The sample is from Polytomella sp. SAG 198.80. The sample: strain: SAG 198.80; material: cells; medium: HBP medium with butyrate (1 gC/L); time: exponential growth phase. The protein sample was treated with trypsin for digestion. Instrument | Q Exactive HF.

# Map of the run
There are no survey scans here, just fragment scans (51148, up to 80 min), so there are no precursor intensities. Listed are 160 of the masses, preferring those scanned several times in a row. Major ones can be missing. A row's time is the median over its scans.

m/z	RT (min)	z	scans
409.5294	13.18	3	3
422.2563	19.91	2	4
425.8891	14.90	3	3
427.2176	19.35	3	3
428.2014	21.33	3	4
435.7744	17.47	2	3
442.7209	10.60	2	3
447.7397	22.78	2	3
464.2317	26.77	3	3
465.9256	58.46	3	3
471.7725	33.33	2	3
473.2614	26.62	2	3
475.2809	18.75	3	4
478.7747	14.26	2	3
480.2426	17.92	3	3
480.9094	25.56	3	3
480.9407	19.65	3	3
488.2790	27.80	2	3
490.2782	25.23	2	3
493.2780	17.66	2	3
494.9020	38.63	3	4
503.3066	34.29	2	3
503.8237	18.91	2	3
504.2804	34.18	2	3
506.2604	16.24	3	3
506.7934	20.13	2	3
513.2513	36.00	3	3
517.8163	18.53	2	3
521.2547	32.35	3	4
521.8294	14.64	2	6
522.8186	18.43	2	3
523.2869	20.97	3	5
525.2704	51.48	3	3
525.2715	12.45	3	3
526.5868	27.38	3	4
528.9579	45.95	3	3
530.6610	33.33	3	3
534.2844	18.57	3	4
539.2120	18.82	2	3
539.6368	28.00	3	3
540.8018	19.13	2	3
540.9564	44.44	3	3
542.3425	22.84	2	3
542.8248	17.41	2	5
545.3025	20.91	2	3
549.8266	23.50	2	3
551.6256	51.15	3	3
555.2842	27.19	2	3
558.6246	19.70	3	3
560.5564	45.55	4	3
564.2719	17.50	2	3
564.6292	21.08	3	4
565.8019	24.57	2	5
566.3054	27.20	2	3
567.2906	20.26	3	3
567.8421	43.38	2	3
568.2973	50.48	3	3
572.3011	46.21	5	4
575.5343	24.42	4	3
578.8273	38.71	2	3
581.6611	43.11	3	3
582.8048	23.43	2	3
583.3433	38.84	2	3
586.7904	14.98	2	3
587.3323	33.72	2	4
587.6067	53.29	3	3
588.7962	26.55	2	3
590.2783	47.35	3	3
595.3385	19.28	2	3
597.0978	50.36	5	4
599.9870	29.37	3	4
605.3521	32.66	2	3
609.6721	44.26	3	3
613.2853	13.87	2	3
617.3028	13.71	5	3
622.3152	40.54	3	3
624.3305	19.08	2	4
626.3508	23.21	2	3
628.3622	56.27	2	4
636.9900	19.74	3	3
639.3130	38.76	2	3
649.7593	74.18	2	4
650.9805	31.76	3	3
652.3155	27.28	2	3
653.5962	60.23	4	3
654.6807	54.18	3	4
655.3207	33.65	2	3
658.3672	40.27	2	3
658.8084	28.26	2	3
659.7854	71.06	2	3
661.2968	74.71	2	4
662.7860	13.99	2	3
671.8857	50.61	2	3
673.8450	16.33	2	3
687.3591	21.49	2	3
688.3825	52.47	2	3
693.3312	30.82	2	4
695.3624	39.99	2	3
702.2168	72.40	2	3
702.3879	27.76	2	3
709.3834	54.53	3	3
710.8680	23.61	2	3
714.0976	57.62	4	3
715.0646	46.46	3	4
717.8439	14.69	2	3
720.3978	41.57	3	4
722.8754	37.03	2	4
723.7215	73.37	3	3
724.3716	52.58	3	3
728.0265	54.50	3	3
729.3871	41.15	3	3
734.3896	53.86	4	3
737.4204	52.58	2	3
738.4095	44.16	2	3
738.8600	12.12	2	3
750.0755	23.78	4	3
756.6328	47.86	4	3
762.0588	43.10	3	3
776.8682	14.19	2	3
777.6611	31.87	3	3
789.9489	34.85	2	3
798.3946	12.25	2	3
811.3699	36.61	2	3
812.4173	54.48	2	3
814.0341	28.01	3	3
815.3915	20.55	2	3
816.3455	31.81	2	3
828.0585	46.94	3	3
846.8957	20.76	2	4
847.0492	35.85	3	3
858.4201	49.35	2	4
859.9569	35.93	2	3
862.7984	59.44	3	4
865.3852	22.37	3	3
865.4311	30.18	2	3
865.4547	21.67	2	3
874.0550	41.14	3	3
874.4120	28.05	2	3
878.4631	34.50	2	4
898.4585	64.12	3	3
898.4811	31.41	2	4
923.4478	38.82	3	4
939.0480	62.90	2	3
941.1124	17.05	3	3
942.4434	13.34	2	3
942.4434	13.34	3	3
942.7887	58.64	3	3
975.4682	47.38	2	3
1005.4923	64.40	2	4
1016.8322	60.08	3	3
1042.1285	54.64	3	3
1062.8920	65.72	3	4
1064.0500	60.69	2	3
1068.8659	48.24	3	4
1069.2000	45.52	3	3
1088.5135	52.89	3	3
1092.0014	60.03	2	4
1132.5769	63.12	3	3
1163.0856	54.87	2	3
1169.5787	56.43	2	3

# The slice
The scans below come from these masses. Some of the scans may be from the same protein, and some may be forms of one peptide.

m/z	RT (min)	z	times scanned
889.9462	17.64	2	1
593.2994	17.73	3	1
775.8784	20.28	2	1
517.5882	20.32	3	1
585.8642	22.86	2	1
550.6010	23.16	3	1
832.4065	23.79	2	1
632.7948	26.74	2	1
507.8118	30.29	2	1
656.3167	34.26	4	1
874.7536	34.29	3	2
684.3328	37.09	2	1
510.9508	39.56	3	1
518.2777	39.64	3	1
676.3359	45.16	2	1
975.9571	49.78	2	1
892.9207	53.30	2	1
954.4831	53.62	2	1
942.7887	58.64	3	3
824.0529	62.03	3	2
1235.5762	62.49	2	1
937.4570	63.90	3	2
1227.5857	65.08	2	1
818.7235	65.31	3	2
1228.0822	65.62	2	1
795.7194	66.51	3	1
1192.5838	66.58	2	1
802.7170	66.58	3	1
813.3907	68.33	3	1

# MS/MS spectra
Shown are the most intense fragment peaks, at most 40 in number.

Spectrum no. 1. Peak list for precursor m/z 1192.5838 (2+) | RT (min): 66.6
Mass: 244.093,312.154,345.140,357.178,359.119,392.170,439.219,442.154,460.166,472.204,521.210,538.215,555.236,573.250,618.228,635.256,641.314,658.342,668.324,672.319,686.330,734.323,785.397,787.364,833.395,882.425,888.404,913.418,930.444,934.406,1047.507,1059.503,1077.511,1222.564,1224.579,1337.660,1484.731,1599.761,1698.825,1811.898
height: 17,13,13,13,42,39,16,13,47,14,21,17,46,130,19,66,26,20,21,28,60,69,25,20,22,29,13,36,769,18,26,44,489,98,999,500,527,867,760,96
Proposed peptides:
* LTDQDIVDFIFFPVVNEGC(cam)R | 0.99
Protein: 3-hydroxyacyl-CoA dehydrogenase (PPAR00522_LOCUS4198, A0A7S0UTE4, Polytomella parva)
Peaks accounted for: [(244.093, "internal-DQ"), (312.154, "b3-H2O"), (345.140, "internal-TDQ"), (357.178, "internal-QDI"), (359.119, "internal-DQD"), (392.170, "y3"), (460.166, "internal-TDQD"), (472.204, "internal-DQDI"), (521.210, "y4"), (555.236, "b5-H2O"), (573.250, "b5"), (618.228, "y5-NH3"), (635.256, "y5"), (658.342, "a6"), (668.324, "b6-H2O"), (686.330, "b6"), (734.323, "y6"), (785.397, "b7"), (833.395, "y7"), (882.425, "b8-H2O"), (913.418, "y8-NH3"), (930.444, "y8"), (1059.503, "y9-H2O"), (1077.511, "y9"), (1224.579, "y10"), (1337.660, "y11"), (1484.731, "y12"), (1599.761, "y13"), (1698.825, "y14"), (1811.898, "y15")]

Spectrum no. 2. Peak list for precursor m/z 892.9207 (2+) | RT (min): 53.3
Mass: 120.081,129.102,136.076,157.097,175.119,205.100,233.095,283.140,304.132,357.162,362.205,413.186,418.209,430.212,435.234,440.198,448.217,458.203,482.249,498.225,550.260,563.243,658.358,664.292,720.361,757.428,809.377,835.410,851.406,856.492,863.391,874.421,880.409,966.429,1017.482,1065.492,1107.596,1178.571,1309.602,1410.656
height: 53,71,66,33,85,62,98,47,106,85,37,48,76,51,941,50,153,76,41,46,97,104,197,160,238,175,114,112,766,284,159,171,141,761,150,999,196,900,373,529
Proposed peptides:
* TMAATMLVDMGIDPYR | 0.99
Protein: 3-hydroxyacyl-CoA dehydrogenase (PPAR00522_LOCUS4198, A0A7S0UTE4, Polytomella parva)
Peaks accounted for: [(136.076, "immonium Y"), (175.119, "y1"), (205.100, "a2"), (233.095, "b2"), (304.132, "b3"), (357.162, "b4-H2O"), (418.209, "y3-NH3"), (435.234, "y3"), (458.203, "b5-H2O"), (550.260, "y4"), (720.361, "y6"), (851.406, "y7"), (966.429, "y8"), (1065.492, "b10"), (1178.571, "y10"), (1309.602, "y11"), (1410.656, "y12")]

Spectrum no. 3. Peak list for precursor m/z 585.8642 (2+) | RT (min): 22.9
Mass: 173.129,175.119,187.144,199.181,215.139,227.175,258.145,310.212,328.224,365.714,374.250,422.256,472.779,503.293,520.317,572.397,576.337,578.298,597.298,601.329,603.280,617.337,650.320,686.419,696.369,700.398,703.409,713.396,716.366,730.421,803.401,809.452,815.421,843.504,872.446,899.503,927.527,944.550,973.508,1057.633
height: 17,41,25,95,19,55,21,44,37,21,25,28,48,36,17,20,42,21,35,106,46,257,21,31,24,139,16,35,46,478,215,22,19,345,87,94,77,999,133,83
Proposed peptides:
* LLTLLNEAKR | 0.99
Protein: 3-hydroxyacyl-CoA dehydrogenase (PPAR00522_LOCUS4198, A0A7S0UTE4, Polytomella parva)
Peaks accounted for: [(175.119, "y1"), (187.144, "internal-LT-CO"), (199.181, "a2"), (215.139, "internal-LT"), (227.175, "b2"), (310.212, "b3-H2O"), (328.224, "b3"), (365.714, "y6++"), (374.250, "y3"), (422.256, "y7++"), (472.779, "y8++"), (503.293, "y4"), (520.317, "y9-H2O++"), (617.337, "y5"), (713.396, "y6-NH3"), (730.421, "y6"), (843.504, "y7"), (927.527, "y8-NH3"), (944.550, "y8"), (1057.633, "y9")]
Likely co-fragmented peptide: RLPDDVLIAR, 2+, precursor 584.35. Ions: b5 597.298, y6 686.419, b6 696.369, b7 809.452

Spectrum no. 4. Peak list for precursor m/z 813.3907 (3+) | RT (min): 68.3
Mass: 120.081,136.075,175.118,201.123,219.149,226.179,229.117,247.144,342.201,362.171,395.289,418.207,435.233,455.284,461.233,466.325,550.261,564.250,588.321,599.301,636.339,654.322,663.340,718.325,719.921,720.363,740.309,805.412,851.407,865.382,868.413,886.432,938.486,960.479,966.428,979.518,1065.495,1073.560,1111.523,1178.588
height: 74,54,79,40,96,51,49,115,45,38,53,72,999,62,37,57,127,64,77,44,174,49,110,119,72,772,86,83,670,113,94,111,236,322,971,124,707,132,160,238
Against scan 2, this peptide measures about 653.32 Da heavier. The peaks in common include that scan's y1, y3, y4, y6, y7, y8 and y10.
Proposed peptides:
* VFFPYTMAATMLVDMGIDPYR | 0.99
Protein: 3-hydroxyacyl-CoA dehydrogenase (PPAR00522_LOCUS4198, A0A7S0UTE4, Polytomella parva)
Peaks accounted for: [(120.081, "immonium F"), (136.075, "immonium Y"), (175.118, "y1"), (201.123, "internal-ID-CO"), (219.149, "a2"), (229.117, "internal-ID"), (247.144, "b2"), (362.171, "internal-PYT"), (418.207, "y3-NH3"), (435.233, "y3"), (550.261, "y4"), (564.250, "internal-PYTMA"), (654.322, "b5"), (663.340, "y5"), (720.363, "y6"), (851.407, "y7"), (868.413, "b7-H2O"), (966.428, "y8"), (1065.495, "y9"), (1111.523, "b10-H2O"), (1178.588, "y10")]

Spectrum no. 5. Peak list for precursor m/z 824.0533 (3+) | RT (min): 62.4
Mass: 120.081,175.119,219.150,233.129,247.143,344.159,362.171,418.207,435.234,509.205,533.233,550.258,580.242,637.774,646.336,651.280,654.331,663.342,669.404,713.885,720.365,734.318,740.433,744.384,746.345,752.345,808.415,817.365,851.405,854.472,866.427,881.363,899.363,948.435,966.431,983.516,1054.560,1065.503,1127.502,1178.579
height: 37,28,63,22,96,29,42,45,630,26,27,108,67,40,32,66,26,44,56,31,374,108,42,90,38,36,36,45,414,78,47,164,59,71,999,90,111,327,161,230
Relative to scan 4, this peptide measures about 31.99 Da heavier. The peaks in common include that scan's y3, y4, y5, y6, y7, y8, y9 and y10.
Proposed peptides:
* VFFPYTM(ox)AATM(ox)LVDMGIDPYR | 0.99
Protein: 3-hydroxyacyl-CoA dehydrogenase (PPAR00522_LOCUS4198, A0A7S0UTE4, Polytomella parva)
Peaks accounted for: [(120.081, "immonium F"), (175.119, "y1"), (219.150, "a2"), (247.143, "b2"), (344.159, "internal-PYT-H2O"), (362.171, "internal-PYT"), (418.207, "y3-NH3"), (435.234, "y3"), (509.205, "internal-PYTM(ox)"), (533.233, "y4-NH3"), (550.258, "y4"), (580.242, "internal-PYTM(ox)A"), (651.280, "internal-PYTM(ox)AA"), (654.331, "b5"), (663.342, "y5"), (720.365, "y6"), (851.405, "y7"), (966.431, "y8"), (1065.503, "y9"), (1178.579, "y10")]

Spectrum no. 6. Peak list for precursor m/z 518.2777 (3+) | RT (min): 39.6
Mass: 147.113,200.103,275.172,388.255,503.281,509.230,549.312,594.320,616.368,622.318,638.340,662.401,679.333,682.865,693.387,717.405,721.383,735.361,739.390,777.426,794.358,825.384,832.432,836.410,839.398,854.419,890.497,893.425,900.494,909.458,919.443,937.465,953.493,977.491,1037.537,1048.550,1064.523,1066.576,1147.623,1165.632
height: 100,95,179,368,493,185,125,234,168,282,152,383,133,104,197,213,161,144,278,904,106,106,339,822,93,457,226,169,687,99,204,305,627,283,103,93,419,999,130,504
Proposed peptides:
* TSAQVLVDTIDLGAK and a sodium ion in place of a proton (+21.982 Da), position not fixed by the fragments | 0.90
Protein: 3-hydroxyacyl-CoA dehydrogenase (PPAR00522_LOCUS4198, A0A7S0UTE4, Polytomella parva)
Peaks accounted for: [(147.113, "y1"), (200.103, "internal-AQ"), (275.172, "y3"), (388.255, "y4"), (503.281, "y5"), (616.368, "y6"), (638.340, "y12-H2O++"), (682.865, "y13++"), (717.405, "y7"), (836.410, "b8"), (854.419, "y8"), (909.458, "a9"), (919.443, "b9-H2O"), (937.465, "b9"), (953.493, "y9"), (1048.550, "y10-H2O"), (1066.576, "y10"), (1147.623, "y11-H2O"), (1165.632, "y11")]

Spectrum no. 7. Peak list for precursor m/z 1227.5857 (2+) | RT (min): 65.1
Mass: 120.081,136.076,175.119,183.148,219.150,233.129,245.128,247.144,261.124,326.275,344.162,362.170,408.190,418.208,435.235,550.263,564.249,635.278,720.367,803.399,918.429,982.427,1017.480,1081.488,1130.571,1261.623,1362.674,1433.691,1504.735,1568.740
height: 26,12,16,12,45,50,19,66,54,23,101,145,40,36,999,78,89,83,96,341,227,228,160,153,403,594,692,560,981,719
Against scan 5, the neutral mass is about 15.98 Da lighter. Shared peaks include that scan's b2, y1, y3, y4 and y6.
Proposed peptides:
* VFFPYTMAATMLVDM(ox)GIDPYR | 0.90
Protein: 3-hydroxyacyl-CoA dehydrogenase (PPAR00522_LOCUS4198, A0A7S0UTE4, Polytomella parva)
Peaks accounted for: [(120.081, "immonium F"), (136.076, "immonium Y"), (175.119, "y1"), (219.150, "a2"), (247.144, "b2"), (344.162, "internal-PYT-H2O"), (362.170, "internal-PYT"), (408.190, "internal-FPY"), (418.208, "y3-NH3"), (435.235, "y3"), (550.263, "y4"), (564.249, "internal-PYTMA"), (720.367, "y6"), (803.399, "y7-CH4SO"), (918.429, "y8-CH4SO"), (982.427, "y8"), (1081.488, "y9"), (1261.623, "y11-CH4SO"), (1362.674, "y12-CH4SO"), (1504.735, "y14-CH4SO"), (1568.740, "y14")]

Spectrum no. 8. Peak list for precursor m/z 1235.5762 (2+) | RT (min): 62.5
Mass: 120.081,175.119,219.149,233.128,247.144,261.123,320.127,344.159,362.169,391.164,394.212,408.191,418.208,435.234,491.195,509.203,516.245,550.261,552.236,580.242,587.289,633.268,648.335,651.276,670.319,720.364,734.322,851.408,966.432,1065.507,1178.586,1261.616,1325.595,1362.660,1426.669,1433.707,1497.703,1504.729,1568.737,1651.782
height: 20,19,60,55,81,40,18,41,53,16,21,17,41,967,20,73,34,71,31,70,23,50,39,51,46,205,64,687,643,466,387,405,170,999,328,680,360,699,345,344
Same neutral mass as scan 5, in a different charge state and at about the same time. Recurring here: scan 5's y1, y3, y4, y6, y7, y8, y9 and y10.
Proposed peptides:
* VFFPYTM(ox)AATM(ox)LVDMGIDPYR | 0.99
Protein: 3-hydroxyacyl-CoA dehydrogenase (PPAR00522_LOCUS4198, A0A7S0UTE4, Polytomella parva)
Peaks accounted for: [(120.081, "immonium F"), (175.119, "y1"), (219.149, "a2"), (233.128, "internal-PY-CO"), (247.144, "b2"), (261.123, "internal-PY"), (320.127, "internal-TM(ox)A"), (344.159, "internal-PYT-H2O"), (362.169, "internal-PYT"), (391.164, "internal-TM(ox)AA"), (394.212, "b3"), (408.191, "internal-FPY"), (418.208, "y3-NH3"), (435.234, "y3"), (509.203, "internal-PYTM(ox)"), (550.261, "y4"), (580.242, "internal-PYTM(ox)A"), (651.276, "internal-PYTM(ox)AA"), (720.364, "y6"), (851.408, "y7"), (966.432, "y8"), (1065.507, "y9"), (1178.586, "y10"), (1261.616, "y11-CH4SO"), (1426.669, "y12"), (1433.707, "y13-CH4SO"), (1497.703, "y13"), (1504.729, "b13"), (1568.737, "y14"), (1651.782, "y15-CH4SO")]

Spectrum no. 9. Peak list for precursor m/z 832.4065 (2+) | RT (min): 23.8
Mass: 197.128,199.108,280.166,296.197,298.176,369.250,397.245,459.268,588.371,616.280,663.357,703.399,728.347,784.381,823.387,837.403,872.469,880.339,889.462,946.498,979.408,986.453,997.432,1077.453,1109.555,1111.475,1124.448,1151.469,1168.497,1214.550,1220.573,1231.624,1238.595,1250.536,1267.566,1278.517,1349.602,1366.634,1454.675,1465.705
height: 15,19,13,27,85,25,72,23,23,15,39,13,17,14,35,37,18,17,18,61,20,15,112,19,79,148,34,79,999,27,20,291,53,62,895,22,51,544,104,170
Proposed peptides:
* TPVVVGNC(cam)C(pam)GFAVNR | 0.90
Protein: 3-hydroxyacyl-CoA dehydrogenase (PPAR00522_LOCUS4198, A0A7S0UTE4, Polytomella parva)
Peaks accounted for: [(197.128, "internal-PV"), (199.108, "b2"), (280.166, "b3-H2O"), (296.197, "internal-PVV"), (298.176, "b3"), (369.250, "a4"), (397.245, "b4"), (459.268, "y4"), (663.357, "y6"), (837.403, "y7"), (997.432, "y8"), (1111.475, "y9"), (1151.469, "y10-NH3"), (1168.497, "y10"), (1250.536, "y11-NH3"), (1267.566, "y11"), (1349.602, "y12-NH3"), (1366.634, "y12"), (1465.705, "y13")]

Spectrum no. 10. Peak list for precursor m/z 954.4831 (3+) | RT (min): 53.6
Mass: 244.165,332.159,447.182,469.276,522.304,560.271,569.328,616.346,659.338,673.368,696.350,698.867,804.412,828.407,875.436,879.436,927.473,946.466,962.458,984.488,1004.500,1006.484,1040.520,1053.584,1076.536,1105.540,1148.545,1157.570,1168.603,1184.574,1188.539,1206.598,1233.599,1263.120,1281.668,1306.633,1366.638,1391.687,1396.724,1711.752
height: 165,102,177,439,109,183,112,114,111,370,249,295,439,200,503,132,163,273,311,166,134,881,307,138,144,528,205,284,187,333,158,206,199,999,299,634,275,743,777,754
Proposed peptides:
* VIAEGVVDKAADLDVC(cam)TVMAMGFPQPK | 0.99
Protein: 3-hydroxyacyl-CoA dehydrogenase (PPAR00522_LOCUS4198, A0A7S0UTE4, Polytomella parva)
Peaks accounted for: [(244.165, "y2"), (469.276, "y4"), (569.328, "b6"), (616.346, "y5"), (673.368, "y6"), (698.867, "b14++"), (804.412, "y7"), (828.407, "b16++"), (875.436, "y8"), (1006.484, "y9"), (1053.584, "b11"), (1105.540, "y10"), (1168.603, "b12"), (1206.598, "y11"), (1366.638, "y12"), (1396.724, "b14")]

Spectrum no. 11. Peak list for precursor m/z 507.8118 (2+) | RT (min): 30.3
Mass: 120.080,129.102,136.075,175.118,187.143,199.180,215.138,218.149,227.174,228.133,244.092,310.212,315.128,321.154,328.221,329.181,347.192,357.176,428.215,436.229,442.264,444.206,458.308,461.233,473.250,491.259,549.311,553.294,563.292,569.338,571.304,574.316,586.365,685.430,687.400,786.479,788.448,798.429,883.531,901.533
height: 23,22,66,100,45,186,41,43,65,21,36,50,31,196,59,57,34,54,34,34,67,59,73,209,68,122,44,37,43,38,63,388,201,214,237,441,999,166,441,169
Compared with scan 3, this peptide measures about 156.10 Da lighter. The peaks in common include that scan's b2 and b3. Shifted by that mass: that scan's y3 to 218.149 (y2 here), y4 to 347.192 (y3 here), y5 to 461.233 (y4 here), y6 to 574.316 (y5 here), y7 to 687.400 (y6 here).
Proposed peptides:
* LLTLLNEAK | 0.99
Protein: 3-hydroxyacyl-CoA dehydrogenase (PPAR00522_LOCUS4198, A0A7S0UTE4, Polytomella parva)
Peaks accounted for: [(129.102, "y1-H2O"), (187.143, "internal-LT-CO"), (199.180, "a2"), (215.138, "internal-LT"), (218.149, "y2"), (227.174, "b2"), (228.133, "internal-LN"), (244.092, "internal-NE"), (310.212, "b3-H2O"), (315.128, "internal-NEA"), (328.221, "b3"), (329.181, "y3-H2O"), (347.192, "y3"), (357.176, "internal-LNE"), (428.215, "internal-LNEA"), (442.264, "y8-H2O++"), (444.206, "y4-NH3"), (461.233, "y4"), (574.316, "y5"), (687.400, "y6"), (788.448, "y7"), (901.533, "y8")]

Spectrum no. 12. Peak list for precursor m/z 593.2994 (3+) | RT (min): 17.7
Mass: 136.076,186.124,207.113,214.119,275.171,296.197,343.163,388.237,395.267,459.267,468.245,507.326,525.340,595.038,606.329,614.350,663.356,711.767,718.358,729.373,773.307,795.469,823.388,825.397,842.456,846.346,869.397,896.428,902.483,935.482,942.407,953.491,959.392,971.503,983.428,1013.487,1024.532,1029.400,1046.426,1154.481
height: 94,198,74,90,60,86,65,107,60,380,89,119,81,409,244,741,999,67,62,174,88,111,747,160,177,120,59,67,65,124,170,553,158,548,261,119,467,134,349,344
Proposed peptides:
* KTPVVVGNC(cam)C(cam)GFAVNR | 0.99
Protein: 3-hydroxyacyl-CoA dehydrogenase (PPAR00522_LOCUS4198, A0A7S0UTE4, Polytomella parva)
Peaks accounted for: [(296.197, "internal-PVV"), (395.267, "internal-PVVV"), (459.267, "y4"), (507.326, "b5-H2O"), (525.340, "b5"), (606.329, "y5"), (663.356, "y6"), (795.469, "b8"), (823.388, "y7"), (825.397, "y15++"), (1154.481, "y10")]

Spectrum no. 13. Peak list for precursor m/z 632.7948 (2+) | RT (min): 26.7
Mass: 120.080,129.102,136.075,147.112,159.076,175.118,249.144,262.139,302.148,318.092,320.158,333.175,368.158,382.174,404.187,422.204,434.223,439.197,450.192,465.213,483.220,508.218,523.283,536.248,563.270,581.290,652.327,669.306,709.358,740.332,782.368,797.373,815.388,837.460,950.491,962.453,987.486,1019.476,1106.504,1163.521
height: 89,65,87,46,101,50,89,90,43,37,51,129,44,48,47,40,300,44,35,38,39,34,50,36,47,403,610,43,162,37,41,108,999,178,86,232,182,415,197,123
Proposed peptides:
* TGSGFYAFTADK | 0.99
Protein: 3-hydroxyacyl-CoA dehydrogenase (PPAR00522_LOCUS4198, A0A7S0UTE4, Polytomella parva)
Peaks accounted for: [(120.080, "immonium F"), (129.102, "y1-H2O"), (136.075, "immonium Y"), (147.112, "y1"), (159.076, "b2"), (262.139, "y2"), (302.148, "internal-AFT-H2O"), (320.158, "internal-AFT"), (333.175, "y3"), (368.158, "internal-GFY"), (382.174, "internal-FYA"), (422.204, "a5"), (434.223, "y4"), (439.197, "internal-GFYA"), (450.192, "b5"), (483.220, "internal-YAFT"), (581.290, "y5"), (652.327, "y6"), (797.373, "y7-H2O"), (815.388, "y7"), (962.453, "y8"), (1019.476, "y9"), (1106.504, "y10"), (1163.521, "y11")]

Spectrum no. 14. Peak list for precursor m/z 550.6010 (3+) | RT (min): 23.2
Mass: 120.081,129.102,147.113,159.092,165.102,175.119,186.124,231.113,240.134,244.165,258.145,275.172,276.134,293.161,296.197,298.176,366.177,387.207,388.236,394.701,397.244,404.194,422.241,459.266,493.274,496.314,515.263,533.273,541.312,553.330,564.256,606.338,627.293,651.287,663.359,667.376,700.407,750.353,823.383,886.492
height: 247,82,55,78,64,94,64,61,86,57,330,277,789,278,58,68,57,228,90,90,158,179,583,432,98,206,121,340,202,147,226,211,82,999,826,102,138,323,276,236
Relative to scan 9, the neutral mass is about 14.02 Da lighter. The peaks in common include that scan's b3, b4, y4 and y6. Shifted by that mass: scan 9's y7 to 823.383.
Proposed peptides:
* TPVVVGNC(cam)C(cam)GFAVNR | 0.99
Protein: 3-hydroxyacyl-CoA dehydrogenase (PPAR00522_LOCUS4198, A0A7S0UTE4, Polytomella parva)
Peaks accounted for: [(120.081, "immonium F"), (175.119, "y1"), (276.134, "internal-GFA"), (296.197, "internal-PVV"), (298.176, "b3"), (388.236, "y3"), (397.244, "b4"), (459.266, "y4"), (496.314, "b5"), (553.330, "b6"), (606.338, "y5"), (663.359, "y6"), (667.376, "b7"), (823.383, "y7")]

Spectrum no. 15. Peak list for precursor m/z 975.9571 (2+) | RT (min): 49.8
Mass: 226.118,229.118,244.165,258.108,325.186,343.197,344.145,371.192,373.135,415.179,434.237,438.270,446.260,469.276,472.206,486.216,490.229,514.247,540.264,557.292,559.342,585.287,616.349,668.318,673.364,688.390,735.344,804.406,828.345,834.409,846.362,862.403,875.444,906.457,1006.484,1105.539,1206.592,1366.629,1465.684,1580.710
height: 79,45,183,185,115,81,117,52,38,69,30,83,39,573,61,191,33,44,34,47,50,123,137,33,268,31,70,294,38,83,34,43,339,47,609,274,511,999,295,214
Compared with scan 10, this peptide measures about 910.53 Da lighter. Recurring here: scan 10's y4, y5, y6, y7, y8, y9, y11 and y12.
Proposed peptides:
* AADLDVC(cam)TVMAMGFPQPK | 0.99
Protein: 3-hydroxyacyl-CoA dehydrogenase (PPAR00522_LOCUS4198, A0A7S0UTE4, Polytomella parva)
Peaks accounted for: [(226.118, "internal-PQ"), (229.118, "internal-DL"), (244.165, "y2"), (258.108, "b3"), (343.197, "a4"), (344.145, "internal-DLD"), (371.192, "b4"), (415.179, "internal-ADLD"), (469.276, "y4"), (486.216, "b5"), (557.292, "a6"), (585.287, "b6"), (616.349, "y5"), (673.364, "y6"), (804.406, "y7"), (846.362, "b8"), (875.444, "y8"), (1006.484, "y9"), (1206.592, "y11"), (1366.629, "y12")]

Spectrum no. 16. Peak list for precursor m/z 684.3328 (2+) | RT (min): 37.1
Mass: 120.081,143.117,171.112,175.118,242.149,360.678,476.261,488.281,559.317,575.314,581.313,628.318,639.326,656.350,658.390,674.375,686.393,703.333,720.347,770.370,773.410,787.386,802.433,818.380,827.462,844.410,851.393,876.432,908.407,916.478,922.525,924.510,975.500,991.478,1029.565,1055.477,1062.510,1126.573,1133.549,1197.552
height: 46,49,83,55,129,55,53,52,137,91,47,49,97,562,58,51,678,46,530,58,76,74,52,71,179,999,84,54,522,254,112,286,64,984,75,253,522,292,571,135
Proposed peptides:
* AVAAFGMPM(ox)GPFR | 0.99
Protein: 3-hydroxyacyl-CoA dehydrogenase (PPAR00522_LOCUS4198, A0A7S0UTE4, Polytomella parva)
Peaks accounted for: [(120.081, "immonium F"), (143.117, "a2"), (171.112, "b2"), (175.118, "y1"), (242.149, "b3"), (360.678, "y6++"), (476.261, "y4"), (656.350, "y6-CH4SO"), (720.347, "y6"), (787.386, "y7-CH4SO"), (844.410, "y8-CH4SO"), (851.393, "y7"), (908.407, "y8"), (991.478, "y9-CH4SO"), (1055.477, "y9"), (1062.510, "y10-CH4SO"), (1133.549, "y11-CH4SO"), (1197.552, "y11")]

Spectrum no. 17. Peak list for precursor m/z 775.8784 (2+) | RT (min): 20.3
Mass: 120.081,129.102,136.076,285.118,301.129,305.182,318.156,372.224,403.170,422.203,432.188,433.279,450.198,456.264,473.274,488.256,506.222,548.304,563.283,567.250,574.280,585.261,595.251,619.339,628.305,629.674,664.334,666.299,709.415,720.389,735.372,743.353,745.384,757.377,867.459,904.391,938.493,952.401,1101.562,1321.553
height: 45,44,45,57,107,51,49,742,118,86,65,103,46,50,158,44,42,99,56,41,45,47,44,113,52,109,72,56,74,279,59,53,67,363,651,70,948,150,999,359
Relative to scan 13, this peptide measures about 286.17 Da heavier. Shared peaks include scan 13's b5. Moved by the same mass: scan 13's y1 to 433.279 (y4 here), y2 to 548.304 (y5 here), y3 to 619.339 (y6 here), y4 to 720.389 (y7 here), y5 to 867.459 (y8 here).
Proposed peptides:
* TGSGFYAFTADKTGK | 0.99
Protein: 3-hydroxyacyl-CoA dehydrogenase (PPAR00522_LOCUS4198, A0A7S0UTE4, Polytomella parva)
Peaks accounted for: [(120.081, "immonium F"), (129.102, "y1-H2O"), (136.076, "immonium Y"), (285.118, "b4-H2O"), (305.182, "y3"), (422.203, "a5"), (432.188, "b5-H2O"), (433.279, "y4"), (450.198, "b5"), (548.304, "y5"), (595.251, "b6-H2O"), (619.339, "y6"), (720.389, "y7"), (867.459, "y8"), (938.493, "y9"), (1101.562, "y10")]

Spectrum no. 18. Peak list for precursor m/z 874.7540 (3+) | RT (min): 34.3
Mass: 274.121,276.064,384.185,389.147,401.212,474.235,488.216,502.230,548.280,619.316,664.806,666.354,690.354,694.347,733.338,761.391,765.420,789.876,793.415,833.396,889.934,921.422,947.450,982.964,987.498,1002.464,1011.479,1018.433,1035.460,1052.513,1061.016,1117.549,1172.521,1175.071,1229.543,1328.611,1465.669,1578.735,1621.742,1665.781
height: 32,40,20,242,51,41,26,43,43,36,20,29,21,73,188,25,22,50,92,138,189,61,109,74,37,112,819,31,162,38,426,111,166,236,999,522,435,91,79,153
Proposed peptides:
* LC(cam)DLVGADISLHVGHNC(cam)AAAFPER | 0.99
Protein: 3-hydroxyacyl-CoA dehydrogenase (PPAR00522_LOCUS4198, A0A7S0UTE4, Polytomella parva)
Peaks accounted for: [(274.121, "b2"), (276.064, "internal-C(cam)D"), (384.185, "y3-NH3"), (389.147, "b3"), (401.212, "y3"), (474.235, "a4"), (488.216, "internal-C(cam)DLV"), (502.230, "b4"), (548.280, "y4"), (619.316, "y5"), (664.806, "y12++"), (690.354, "y6"), (733.338, "y13++"), (761.391, "y7"), (789.876, "y14++"), (833.396, "y15++"), (889.934, "y16++"), (921.422, "y8"), (947.450, "y17++"), (982.964, "y18++"), (1002.464, "b19++"), (1011.479, "y19++"), (1018.433, "y9-NH3"), (1035.460, "y9"), (1061.016, "y20++"), (1117.549, "y21++"), (1172.521, "y10"), (1175.071, "y22++"), (1229.543, "y11"), (1328.611, "y12"), (1465.669, "y13"), (1665.781, "y15")]

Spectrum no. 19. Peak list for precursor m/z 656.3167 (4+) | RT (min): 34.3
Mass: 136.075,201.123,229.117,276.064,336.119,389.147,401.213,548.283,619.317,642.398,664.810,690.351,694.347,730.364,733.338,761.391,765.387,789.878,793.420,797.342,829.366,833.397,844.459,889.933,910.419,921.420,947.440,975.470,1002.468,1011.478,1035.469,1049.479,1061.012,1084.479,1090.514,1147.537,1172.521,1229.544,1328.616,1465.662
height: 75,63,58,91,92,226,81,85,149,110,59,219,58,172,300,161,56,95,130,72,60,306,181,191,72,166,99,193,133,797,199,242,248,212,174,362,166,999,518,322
The same neutral mass as scan 18, at another charge and at about the same time. The peaks in common include that scan's y13, y13++, y14++, y15++, y16++, y17++, y19++ and y20++.
Proposed peptides:
* LC(cam)DLVGADISLHVGHNC(cam)AAAFPER | 0.98
Protein: 3-hydroxyacyl-CoA dehydrogenase (PPAR00522_LOCUS4198, A0A7S0UTE4, Polytomella parva)
Peaks accounted for: [(201.123, "internal-IS"), (229.117, "internal-DL"), (276.064, "internal-C(cam)D"), (389.147, "b3"), (401.213, "y3"), (548.283, "y4"), (619.317, "y5"), (664.810, "y12++"), (690.351, "y6"), (733.338, "y13++"), (761.391, "y7"), (789.878, "y14++"), (833.397, "y15++"), (889.933, "y16++"), (921.420, "y8"), (947.440, "y17++"), (1002.468, "b19++"), (1011.478, "y19++"), (1035.469, "y9"), (1061.012, "y20++"), (1172.521, "y10"), (1229.544, "y11"), (1328.616, "y12"), (1465.662, "y13")]

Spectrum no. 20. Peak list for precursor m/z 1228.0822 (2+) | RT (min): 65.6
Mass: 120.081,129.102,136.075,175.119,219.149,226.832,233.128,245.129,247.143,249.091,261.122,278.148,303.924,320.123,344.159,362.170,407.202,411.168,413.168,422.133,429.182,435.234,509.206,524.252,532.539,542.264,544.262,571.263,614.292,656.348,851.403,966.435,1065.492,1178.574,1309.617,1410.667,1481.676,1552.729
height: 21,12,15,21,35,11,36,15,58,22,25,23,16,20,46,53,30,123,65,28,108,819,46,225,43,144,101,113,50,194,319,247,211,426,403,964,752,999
Proposed peptides:
* VFFPYTM(ox)AATMLVDMGIDPYR via the M+1 peak | 0.98
Protein: 3-hydroxyacyl-CoA dehydrogenase (PPAR00522_LOCUS4198, A0A7S0UTE4, Polytomella parva)
Peaks accounted for: [(120.081, "immonium F"), (136.075, "immonium Y"), (175.119, "y1"), (219.149, "a2"), (233.128, "internal-PY-CO"), (245.129, "internal-FP"), (247.143, "b2"), (249.091, "internal-TM(ox)"), (261.122, "internal-PY"), (320.123, "internal-TM(ox)A"), (344.159, "internal-PYT-H2O"), (362.170, "internal-PYT"), (435.234, "y3"), (509.206, "internal-PYTM(ox)"), (851.403, "y7"), (966.435, "y8"), (1065.492, "y9"), (1178.574, "y10"), (1309.617, "y11"), (1410.667, "y12"), (1481.676, "y13"), (1552.729, "y14")]

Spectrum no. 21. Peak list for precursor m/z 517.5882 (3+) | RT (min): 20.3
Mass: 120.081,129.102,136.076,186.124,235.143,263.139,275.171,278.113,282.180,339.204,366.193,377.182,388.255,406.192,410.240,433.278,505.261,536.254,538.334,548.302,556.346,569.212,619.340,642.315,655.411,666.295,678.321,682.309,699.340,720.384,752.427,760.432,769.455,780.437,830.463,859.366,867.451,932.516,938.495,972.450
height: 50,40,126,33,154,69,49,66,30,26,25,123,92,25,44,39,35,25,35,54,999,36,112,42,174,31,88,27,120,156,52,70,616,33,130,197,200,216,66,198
Same neutral mass as scan 17, in a different charge state and at about the same time. Shared peaks include that scan's y4, y5, y6, y7, y8 and y9.
Proposed peptides:
* TGSGFYAFTADKTGK | 0.90
Protein: 3-hydroxyacyl-CoA dehydrogenase (PPAR00522_LOCUS4198, A0A7S0UTE4, Polytomella parva)
Peaks accounted for: [(120.081, "immonium F"), (129.102, "y1-H2O"), (136.076, "immonium Y"), (186.124, "y2-H2O"), (433.278, "y4"), (548.302, "y5"), (619.340, "y6"), (666.295, "b7-H2O"), (720.384, "y7"), (867.451, "y8"), (938.495, "y9")]

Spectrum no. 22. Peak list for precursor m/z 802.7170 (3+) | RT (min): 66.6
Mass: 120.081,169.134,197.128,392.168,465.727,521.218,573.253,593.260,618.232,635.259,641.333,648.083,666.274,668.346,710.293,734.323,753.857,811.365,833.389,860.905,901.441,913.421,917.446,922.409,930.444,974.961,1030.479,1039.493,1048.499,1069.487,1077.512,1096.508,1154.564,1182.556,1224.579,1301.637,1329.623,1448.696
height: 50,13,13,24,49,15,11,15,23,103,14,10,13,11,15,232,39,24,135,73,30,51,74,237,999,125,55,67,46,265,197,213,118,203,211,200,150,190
Relative to scan 1, this peptide measures about 21.98 Da heavier. Recurring here: that scan's y3, y4, y5, y6, y7, y8, y9 and y10.
Proposed peptides:
* LTDQDIVDFIFFPVVNEGC(cam)R and a sodium ion in place of a proton (+21.982 Da), position not fixed by the fragments | 0.90
Protein: 3-hydroxyacyl-CoA dehydrogenase (PPAR00522_LOCUS4198, A0A7S0UTE4, Polytomella parva)
Peaks accounted for: [(120.081, "immonium F"), (197.128, "b2-H2O"), (392.168, "y3"), (465.727, "y8++"), (521.218, "y4"), (573.253, "b5"), (618.232, "y5-NH3"), (635.259, "y5"), (734.323, "y6"), (811.365, "y13++"), (833.389, "y7"), (860.905, "y14++"), (913.421, "y8-NH3"), (917.446, "y15++"), (922.409, "b8"), (930.444, "y8"), (974.961, "y16++"), (1030.479, "y17-NH3++"), (1069.487, "b9"), (1077.512, "y9"), (1096.508, "y18++"), (1154.564, "a10"), (1182.556, "b10"), (1224.579, "y10"), (1301.637, "a11"), (1329.623, "b11")]

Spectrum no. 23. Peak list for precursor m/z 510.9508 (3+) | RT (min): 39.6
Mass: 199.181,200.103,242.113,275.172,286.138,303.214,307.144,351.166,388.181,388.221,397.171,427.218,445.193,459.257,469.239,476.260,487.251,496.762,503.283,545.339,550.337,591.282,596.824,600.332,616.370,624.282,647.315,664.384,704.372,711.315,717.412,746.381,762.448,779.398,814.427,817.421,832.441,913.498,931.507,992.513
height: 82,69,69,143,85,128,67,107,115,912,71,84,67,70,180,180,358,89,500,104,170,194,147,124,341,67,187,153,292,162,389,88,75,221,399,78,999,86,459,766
Compared with scan 6, the neutral mass is about 21.98 Da lighter. Recurring here: scan 6's y3, y5, y6 and y7. Shifted by that mass: scan 6's b8 to 814.427, y8 to 832.441, y9 to 931.507.
Proposed peptides:
* TSAQVLVDTIDLGAK | 0.99
Protein: 3-hydroxyacyl-CoA dehydrogenase (PPAR00522_LOCUS4198, A0A7S0UTE4, Polytomella parva)
Peaks accounted for: [(200.103, "internal-AQ"), (242.113, "b3-H2O"), (275.172, "y3"), (286.138, "internal-DLG"), (388.181, "b4"), (445.193, "internal-DTID"), (459.257, "a5"), (469.239, "b5-H2O"), (487.251, "b5"), (503.283, "y5"), (600.332, "b6"), (616.370, "y6"), (717.412, "y7"), (814.427, "b8"), (832.441, "y8"), (913.498, "y9-H2O"), (931.507, "y9")]

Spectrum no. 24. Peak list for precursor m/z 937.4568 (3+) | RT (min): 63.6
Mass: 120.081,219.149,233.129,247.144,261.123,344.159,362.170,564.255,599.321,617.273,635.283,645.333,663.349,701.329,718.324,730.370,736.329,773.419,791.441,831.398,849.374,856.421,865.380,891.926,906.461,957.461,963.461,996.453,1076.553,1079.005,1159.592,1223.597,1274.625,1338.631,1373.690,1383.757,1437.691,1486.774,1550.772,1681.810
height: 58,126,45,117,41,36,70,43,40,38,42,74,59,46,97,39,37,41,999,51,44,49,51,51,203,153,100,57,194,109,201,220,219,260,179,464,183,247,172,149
Against scan 7, this peptide measures about 356.19 Da heavier. Recurring here: scan 7's b2. Shifted by that mass: scan 7's y3 to 791.441 (y6 here), y4 to 906.461 (y7 here), y6 to 1076.553 (y9 here), y8 to 1338.631 (y11 here), y9 to 1437.691 (y12 here).
Proposed peptides:
* VFFPYTMAATMLVDM(ox)GIDPYRIDK | 0.99
Protein: 3-hydroxyacyl-CoA dehydrogenase (PPAR00522_LOCUS4198, A0A7S0UTE4, Polytomella parva)
Peaks accounted for: [(120.081, "immonium F"), (219.149, "a2"), (233.129, "internal-PY-CO"), (247.144, "b2"), (261.123, "internal-PY"), (344.159, "internal-PYT-H2O"), (362.170, "internal-PYT"), (635.283, "internal-PYTMAA"), (645.333, "internal-PYRID"), (773.419, "y6-H2O"), (791.441, "y6"), (891.926, "y15++"), (906.461, "y7"), (957.461, "b8"), (1076.553, "y9"), (1079.005, "y19++"), (1223.597, "y10"), (1274.625, "y11-CH4SO"), (1338.631, "y11"), (1373.690, "b12"), (1437.691, "y12"), (1486.774, "y13-CH4SO"), (1550.772, "y13"), (1681.810, "y14")]

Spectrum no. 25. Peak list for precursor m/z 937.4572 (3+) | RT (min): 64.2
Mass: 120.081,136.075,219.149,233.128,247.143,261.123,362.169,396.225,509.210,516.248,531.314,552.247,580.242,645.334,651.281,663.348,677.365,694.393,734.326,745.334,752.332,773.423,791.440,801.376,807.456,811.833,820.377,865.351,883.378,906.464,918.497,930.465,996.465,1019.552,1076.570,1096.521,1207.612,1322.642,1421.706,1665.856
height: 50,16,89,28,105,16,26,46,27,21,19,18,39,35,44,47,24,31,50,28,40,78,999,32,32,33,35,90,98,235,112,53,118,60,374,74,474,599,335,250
Same precursor as scan 24. A modification may sit on another residue here, which would move the fragments between the two sites. Shared peaks include that scan's b2, y6, y7 and y9.
Proposed peptides:
* VFFPYTM(ox)AATMLVDMGIDPYRIDK | 0.75
* VFFPYTMAATM(ox)LVDMGIDPYRIDK | 0.10
Protein: 3-hydroxyacyl-CoA dehydrogenase (PPAR00522_LOCUS4198, A0A7S0UTE4, Polytomella parva)
Peaks accounted for (best match): [(120.081, "immonium F"), (136.075, "immonium Y"), (219.149, "a2"), (233.128, "internal-PY-CO"), (247.143, "b2"), (261.123, "internal-PY"), (362.169, "internal-PYT"), (396.225, "y6++"), (580.242, "internal-PYTM(ox)A"), (645.334, "internal-PYRID"), (651.281, "internal-PYTM(ox)AA"), (677.365, "y5-NH3"), (694.393, "y5"), (773.423, "y6-H2O"), (791.440, "y6"), (906.464, "y7"), (1019.552, "y8"), (1076.570, "y9"), (1207.612, "y10"), (1322.642, "y11"), (1421.706, "y12")]

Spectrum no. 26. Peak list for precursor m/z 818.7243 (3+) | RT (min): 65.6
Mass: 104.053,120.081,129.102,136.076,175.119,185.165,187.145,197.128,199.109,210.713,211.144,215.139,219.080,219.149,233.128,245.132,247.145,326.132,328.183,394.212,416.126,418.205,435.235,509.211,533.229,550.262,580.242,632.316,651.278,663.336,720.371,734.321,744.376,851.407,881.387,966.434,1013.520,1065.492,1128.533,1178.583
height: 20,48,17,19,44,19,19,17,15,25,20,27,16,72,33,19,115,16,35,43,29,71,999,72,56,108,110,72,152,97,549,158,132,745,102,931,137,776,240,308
Same neutral mass as scan 7, in a different charge state. A modification may sit on another residue here, which would move the fragments between the two sites. Recurring here: that scan's b2, y1, y3, y4 and y6.
Proposed peptides:
* VFFPYTM(ox)AATMLVDMGIDPYR | 0.60
* VFFPYTMAATM(ox)LVDMGIDPYR | 0.40
Protein: 3-hydroxyacyl-CoA dehydrogenase (PPAR00522_LOCUS4198, A0A7S0UTE4, Polytomella parva)
Peaks accounted for (best match): [(104.053, "immonium M"), (120.081, "immonium F"), (136.076, "immonium Y"), (175.119, "y1"), (219.080, "internal-M(ox)A"), (219.149, "a2"), (245.132, "internal-ML"), (247.145, "b2"), (394.212, "b3"), (418.205, "y3-NH3"), (435.235, "y3"), (533.229, "y4-NH3"), (550.262, "y4"), (580.242, "internal-PYTM(ox)A"), (651.278, "internal-PYTM(ox)AA"), (663.336, "y5"), (720.371, "y6"), (851.407, "y7"), (966.434, "y8"), (1065.492, "y9"), (1178.583, "y10")]

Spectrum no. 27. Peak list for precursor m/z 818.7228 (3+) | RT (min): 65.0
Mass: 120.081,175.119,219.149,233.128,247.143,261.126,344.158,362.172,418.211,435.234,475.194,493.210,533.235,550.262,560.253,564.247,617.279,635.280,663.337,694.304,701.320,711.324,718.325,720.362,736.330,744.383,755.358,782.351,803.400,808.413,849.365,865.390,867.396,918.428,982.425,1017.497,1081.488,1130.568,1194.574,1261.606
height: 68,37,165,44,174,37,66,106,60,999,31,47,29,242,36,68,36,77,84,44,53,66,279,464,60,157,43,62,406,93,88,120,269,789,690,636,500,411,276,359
The same neutral mass as scan 7, in a different charge state and at about the same time. Recurring here: that scan's b2, y1, y3, y4, y6, y8 and y9.
Proposed peptides:
* VFFPYTMAATMLVDM(ox)GIDPYR | 0.99
Protein: 3-hydroxyacyl-CoA dehydrogenase (PPAR00522_LOCUS4198, A0A7S0UTE4, Polytomella parva)
Peaks accounted for: [(120.081, "immonium F"), (175.119, "y1"), (219.149, "a2"), (247.143, "b2"), (418.211, "y3-NH3"), (435.234, "y3"), (493.210, "internal-PYTM"), (533.235, "y4-NH3"), (550.262, "y4"), (564.247, "internal-PYTMA"), (635.280, "internal-PYTMAA"), (663.337, "y5"), (720.362, "y6"), (755.358, "b6"), (803.400, "y7-CH4SO"), (867.396, "y7"), (918.428, "y8-CH4SO"), (982.425, "y8"), (1017.497, "y9-CH4SO"), (1081.488, "y9"), (1194.574, "y10")]

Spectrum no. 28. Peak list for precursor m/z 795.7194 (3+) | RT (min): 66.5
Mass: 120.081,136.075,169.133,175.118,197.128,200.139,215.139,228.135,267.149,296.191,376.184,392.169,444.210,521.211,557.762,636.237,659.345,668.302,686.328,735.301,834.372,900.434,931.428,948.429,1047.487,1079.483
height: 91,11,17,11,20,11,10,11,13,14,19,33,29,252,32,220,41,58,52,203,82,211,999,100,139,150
Compared with scan 1, this peptide measures about 0.98 Da heavier. Shared peaks include that scan's b6, y3 and y4. Moved by the same mass: scan 1's y5 to 636.237, y6 to 735.301, y7 to 834.372, y8 to 931.428.
Proposed peptides:
* LTDQDIVDFIFFPVVN(deam)EGC(cam)R | 0.99
Protein: 3-hydroxyacyl-CoA dehydrogenase (PPAR00522_LOCUS4198, A0A7S0UTE4, Polytomella parva)
Peaks accounted for: [(120.081, "immonium F"), (175.118, "y1"), (197.128, "b2-H2O"), (215.139, "b2"), (376.184, "internal-DFI"), (392.169, "y3"), (521.211, "y4"), (636.237, "y5"), (686.328, "b6"), (735.301, "y6"), (834.372, "y7"), (900.434, "b8"), (931.428, "y8"), (1047.487, "b9")]

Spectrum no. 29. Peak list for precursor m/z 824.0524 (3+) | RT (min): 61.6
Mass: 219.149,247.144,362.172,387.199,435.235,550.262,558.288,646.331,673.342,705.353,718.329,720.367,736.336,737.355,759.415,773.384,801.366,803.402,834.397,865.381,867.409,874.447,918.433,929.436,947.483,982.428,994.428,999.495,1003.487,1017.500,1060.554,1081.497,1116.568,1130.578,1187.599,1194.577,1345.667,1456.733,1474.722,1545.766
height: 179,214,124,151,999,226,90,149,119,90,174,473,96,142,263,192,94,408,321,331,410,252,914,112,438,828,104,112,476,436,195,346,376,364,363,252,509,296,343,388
The same neutral mass as scan 8, at another charge. A modification may sit on another residue here, which would move the fragments between the two sites. Recurring here: scan 8's b2, y3, y4 and y6.
Proposed peptides:
* VFFPYTMAATM(ox)LVDM(ox)GIDPYR | 0.65
* VFFPYTM(ox)AATMLVDM(ox)GIDPYR | 0.25
Protein: 3-hydroxyacyl-CoA dehydrogenase (PPAR00522_LOCUS4198, A0A7S0UTE4, Polytomella parva)
Peaks accounted for (best match): [(219.149, "a2"), (247.144, "b2"), (362.172, "internal-PYT"), (435.235, "y3"), (550.262, "y4"), (720.367, "y6"), (803.402, "y7-CH4SO"), (867.409, "y7"), (918.433, "y8-CH4SO"), (982.428, "y8"), (1017.500, "y9-CH4SO"), (1081.497, "y9"), (1130.578, "y10-CH4SO"), (1194.577, "y10")]

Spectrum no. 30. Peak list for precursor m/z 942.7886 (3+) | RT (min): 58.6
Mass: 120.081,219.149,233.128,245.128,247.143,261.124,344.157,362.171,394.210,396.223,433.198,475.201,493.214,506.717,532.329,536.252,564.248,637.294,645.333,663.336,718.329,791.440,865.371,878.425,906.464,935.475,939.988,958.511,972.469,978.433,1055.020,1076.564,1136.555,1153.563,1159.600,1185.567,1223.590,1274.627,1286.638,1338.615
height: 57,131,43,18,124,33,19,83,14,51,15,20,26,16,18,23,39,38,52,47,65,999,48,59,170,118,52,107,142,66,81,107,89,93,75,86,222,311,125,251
Proposed peptides:
* VFFPYTMAATM(ox)LVDM(ox)GIDPYRIDK | 0.50
* VFFPYTM(ox)AATMLVDM(ox)GIDPYRIDK | 0.40
Protein: 3-hydroxyacyl-CoA dehydrogenase (PPAR00522_LOCUS4198, A0A7S0UTE4, Polytomella parva)
Peaks accounted for (best match): [(120.081, "immonium F"), (219.149, "a2"), (233.128, "internal-PY-CO"), (245.128, "internal-FP"), (247.143, "b2"), (261.124, "internal-PY"), (344.157, "internal-PYT-H2O"), (362.171, "internal-PYT"), (394.210, "b3"), (396.223, "y6++"), (564.248, "internal-PYTMA"), (645.333, "internal-PYRID"), (791.440, "y6"), (906.464, "y7"), (1076.564, "y9"), (1159.600, "y10-CH4SO"), (1223.590, "y10"), (1274.627, "y11-CH4SO"), (1338.615, "y11")]

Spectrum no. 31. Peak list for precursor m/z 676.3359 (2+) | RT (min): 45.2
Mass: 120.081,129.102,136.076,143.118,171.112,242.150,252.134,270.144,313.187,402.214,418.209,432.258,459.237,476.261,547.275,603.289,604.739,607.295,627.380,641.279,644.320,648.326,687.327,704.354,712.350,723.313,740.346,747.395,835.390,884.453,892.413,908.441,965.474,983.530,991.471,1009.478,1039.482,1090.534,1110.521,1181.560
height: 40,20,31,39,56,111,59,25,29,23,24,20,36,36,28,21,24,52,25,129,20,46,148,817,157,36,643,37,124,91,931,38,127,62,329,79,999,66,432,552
Relative to scan 16, this peptide measures about 15.99 Da lighter. Recurring here: that scan's b2, b3 and y4. Moved by the same mass: scan 16's y6 to 704.354, y7 to 835.390, y8 to 892.413, y9 to 1039.482, y11 to 1181.560.
Proposed peptides:
* AVAAFGMPMGPFR | 0.99
Protein: 3-hydroxyacyl-CoA dehydrogenase (PPAR00522_LOCUS4198, A0A7S0UTE4, Polytomella parva)
Peaks accounted for: [(120.081, "immonium F"), (143.118, "a2"), (171.112, "b2"), (242.150, "b3"), (313.187, "b4"), (402.214, "y3-NH3"), (459.237, "y4-NH3"), (476.261, "y4"), (607.295, "y5"), (687.327, "y6-NH3"), (704.354, "y6"), (835.390, "y7"), (892.413, "y8"), (1039.482, "y9"), (1110.521, "y10"), (1181.560, "y11")]

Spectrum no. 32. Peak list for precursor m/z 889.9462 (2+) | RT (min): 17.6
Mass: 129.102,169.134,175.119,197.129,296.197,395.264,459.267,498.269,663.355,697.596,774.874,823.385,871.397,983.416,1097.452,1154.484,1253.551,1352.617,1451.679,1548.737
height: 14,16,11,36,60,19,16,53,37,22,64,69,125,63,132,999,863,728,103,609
Proposed peptides:
* KTPVVVGNC(cam)C(cam)GFAVNR via the M+1 peak | 0.99
Protein: 3-hydroxyacyl-CoA dehydrogenase (PPAR00522_LOCUS4198, A0A7S0UTE4, Polytomella parva)
Peaks accounted for: [(169.134, "internal-PV-CO"), (175.119, "y1"), (197.129, "internal-PV"), (296.197, "internal-PVV"), (395.264, "internal-PVVV"), (459.267, "y4"), (663.355, "y6"), (774.874, "y14++"), (823.385, "y7"), (983.416, "y8"), (1097.452, "y9"), (1154.484, "y10"), (1253.551, "y11"), (1352.617, "y12"), (1451.679, "y13"), (1548.737, "y14")]

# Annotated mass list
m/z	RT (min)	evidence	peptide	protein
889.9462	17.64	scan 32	KTPVVVGNC(cam)C(cam)GFAVNR via the M+1 peak	3-hydroxyacyl-CoA dehydrogenase (A0A7S0UTE4)
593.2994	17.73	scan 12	KTPVVVGNC(cam)C(cam)GFAVNR	3-hydroxyacyl-CoA dehydrogenase (A0A7S0UTE4)
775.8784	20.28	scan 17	TGSGFYAFTADKTGK	3-hydroxyacyl-CoA dehydrogenase (A0A7S0UTE4)
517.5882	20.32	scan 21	TGSGFYAFTADKTGK	3-hydroxyacyl-CoA dehydrogenase (A0A7S0UTE4)
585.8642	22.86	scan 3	LLTLLNEAKR	3-hydroxyacyl-CoA dehydrogenase (A0A7S0UTE4)
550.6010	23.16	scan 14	TPVVVGNC(cam)C(cam)GFAVNR	3-hydroxyacyl-CoA dehydrogenase (A0A7S0UTE4)
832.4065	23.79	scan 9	TPVVVGNC(cam)C(pam)GFAVNR	3-hydroxyacyl-CoA dehydrogenase (A0A7S0UTE4)
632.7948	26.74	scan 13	TGSGFYAFTADK	3-hydroxyacyl-CoA dehydrogenase (A0A7S0UTE4)
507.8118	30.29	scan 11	LLTLLNEAK	3-hydroxyacyl-CoA dehydrogenase (A0A7S0UTE4)
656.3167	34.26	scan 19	LC(cam)DLVGADISLHVGHNC(cam)AAAFPER	3-hydroxyacyl-CoA dehydrogenase (A0A7S0UTE4)
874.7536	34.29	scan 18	LC(cam)DLVGADISLHVGHNC(cam)AAAFPER	3-hydroxyacyl-CoA dehydrogenase (A0A7S0UTE4)
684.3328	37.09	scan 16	AVAAFGMPM(ox)GPFR	3-hydroxyacyl-CoA dehydrogenase (A0A7S0UTE4)
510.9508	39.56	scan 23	TSAQVLVDTIDLGAK	3-hydroxyacyl-CoA dehydrogenase (A0A7S0UTE4)
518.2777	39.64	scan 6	TSAQVLVDTIDLGAK with a sodium ion in place of a proton (+21.982 Da); the site is not settled	3-hydroxyacyl-CoA dehydrogenase (A0A7S0UTE4)
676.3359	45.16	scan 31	AVAAFGMPMGPFR	3-hydroxyacyl-CoA dehydrogenase (A0A7S0UTE4)
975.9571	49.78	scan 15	AADLDVC(cam)TVMAMGFPQPK	3-hydroxyacyl-CoA dehydrogenase (A0A7S0UTE4)
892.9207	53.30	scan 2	TMAATMLVDMGIDPYR	3-hydroxyacyl-CoA dehydrogenase (A0A7S0UTE4)
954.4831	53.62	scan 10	VIAEGVVDKAADLDVC(cam)TVMAMGFPQPK	3-hydroxyacyl-CoA dehydrogenase (A0A7S0UTE4)
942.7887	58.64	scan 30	VFFPYTMAATM(ox)LVDM(ox)GIDPYRIDK (site uncertain)	3-hydroxyacyl-CoA dehydrogenase (A0A7S0UTE4)
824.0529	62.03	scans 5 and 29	VFFPYTM(ox)AATM(ox)LVDMGIDPYR	3-hydroxyacyl-CoA dehydrogenase (A0A7S0UTE4)
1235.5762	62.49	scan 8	VFFPYTM(ox)AATM(ox)LVDMGIDPYR	3-hydroxyacyl-CoA dehydrogenase (A0A7S0UTE4)
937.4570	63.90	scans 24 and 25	VFFPYTMAATMLVDM(ox)GIDPYRIDK	3-hydroxyacyl-CoA dehydrogenase (A0A7S0UTE4)
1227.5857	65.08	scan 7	VFFPYTMAATMLVDM(ox)GIDPYR	3-hydroxyacyl-CoA dehydrogenase (A0A7S0UTE4)
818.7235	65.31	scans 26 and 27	VFFPYTMAATMLVDM(ox)GIDPYR	3-hydroxyacyl-CoA dehydrogenase (A0A7S0UTE4)
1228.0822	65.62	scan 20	VFFPYTM(ox)AATMLVDMGIDPYR via the M+1 peak	3-hydroxyacyl-CoA dehydrogenase (A0A7S0UTE4)
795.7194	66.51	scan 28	LTDQDIVDFIFFPVVN(deam)EGC(cam)R	3-hydroxyacyl-CoA dehydrogenase (A0A7S0UTE4)
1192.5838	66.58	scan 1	LTDQDIVDFIFFPVVNEGC(cam)R	3-hydroxyacyl-CoA dehydrogenase (A0A7S0UTE4)
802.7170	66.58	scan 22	LTDQDIVDFIFFPVVNEGC(cam)R and a sodium ion in place of a proton (+21.982 Da), position not fixed by the fragments	3-hydroxyacyl-CoA dehydrogenase (A0A7S0UTE4)
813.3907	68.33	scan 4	VFFPYTMAATMLVDMGIDPYR	3-hydroxyacyl-CoA dehydrogenase (A0A7S0UTE4)

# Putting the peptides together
- Scans 1, 2, 3, 4, 5, 6, 7, 8, 9, 10, 11, 12, 13, 14, 15, 16, 17, 18, 19, 20, 21, 22, 23, 24, 25, 26, 27, 28, 29, 30, 31 and 32: 15 peptides of 3-hydroxyacyl-CoA dehydrogenase (PPAR00522_LOCUS4198, A0A7S0UTE4, Polytomella parva). These scans cover residues 467-481, 484-560, 566-575, 580-594 and 630-676 of its 747 residues.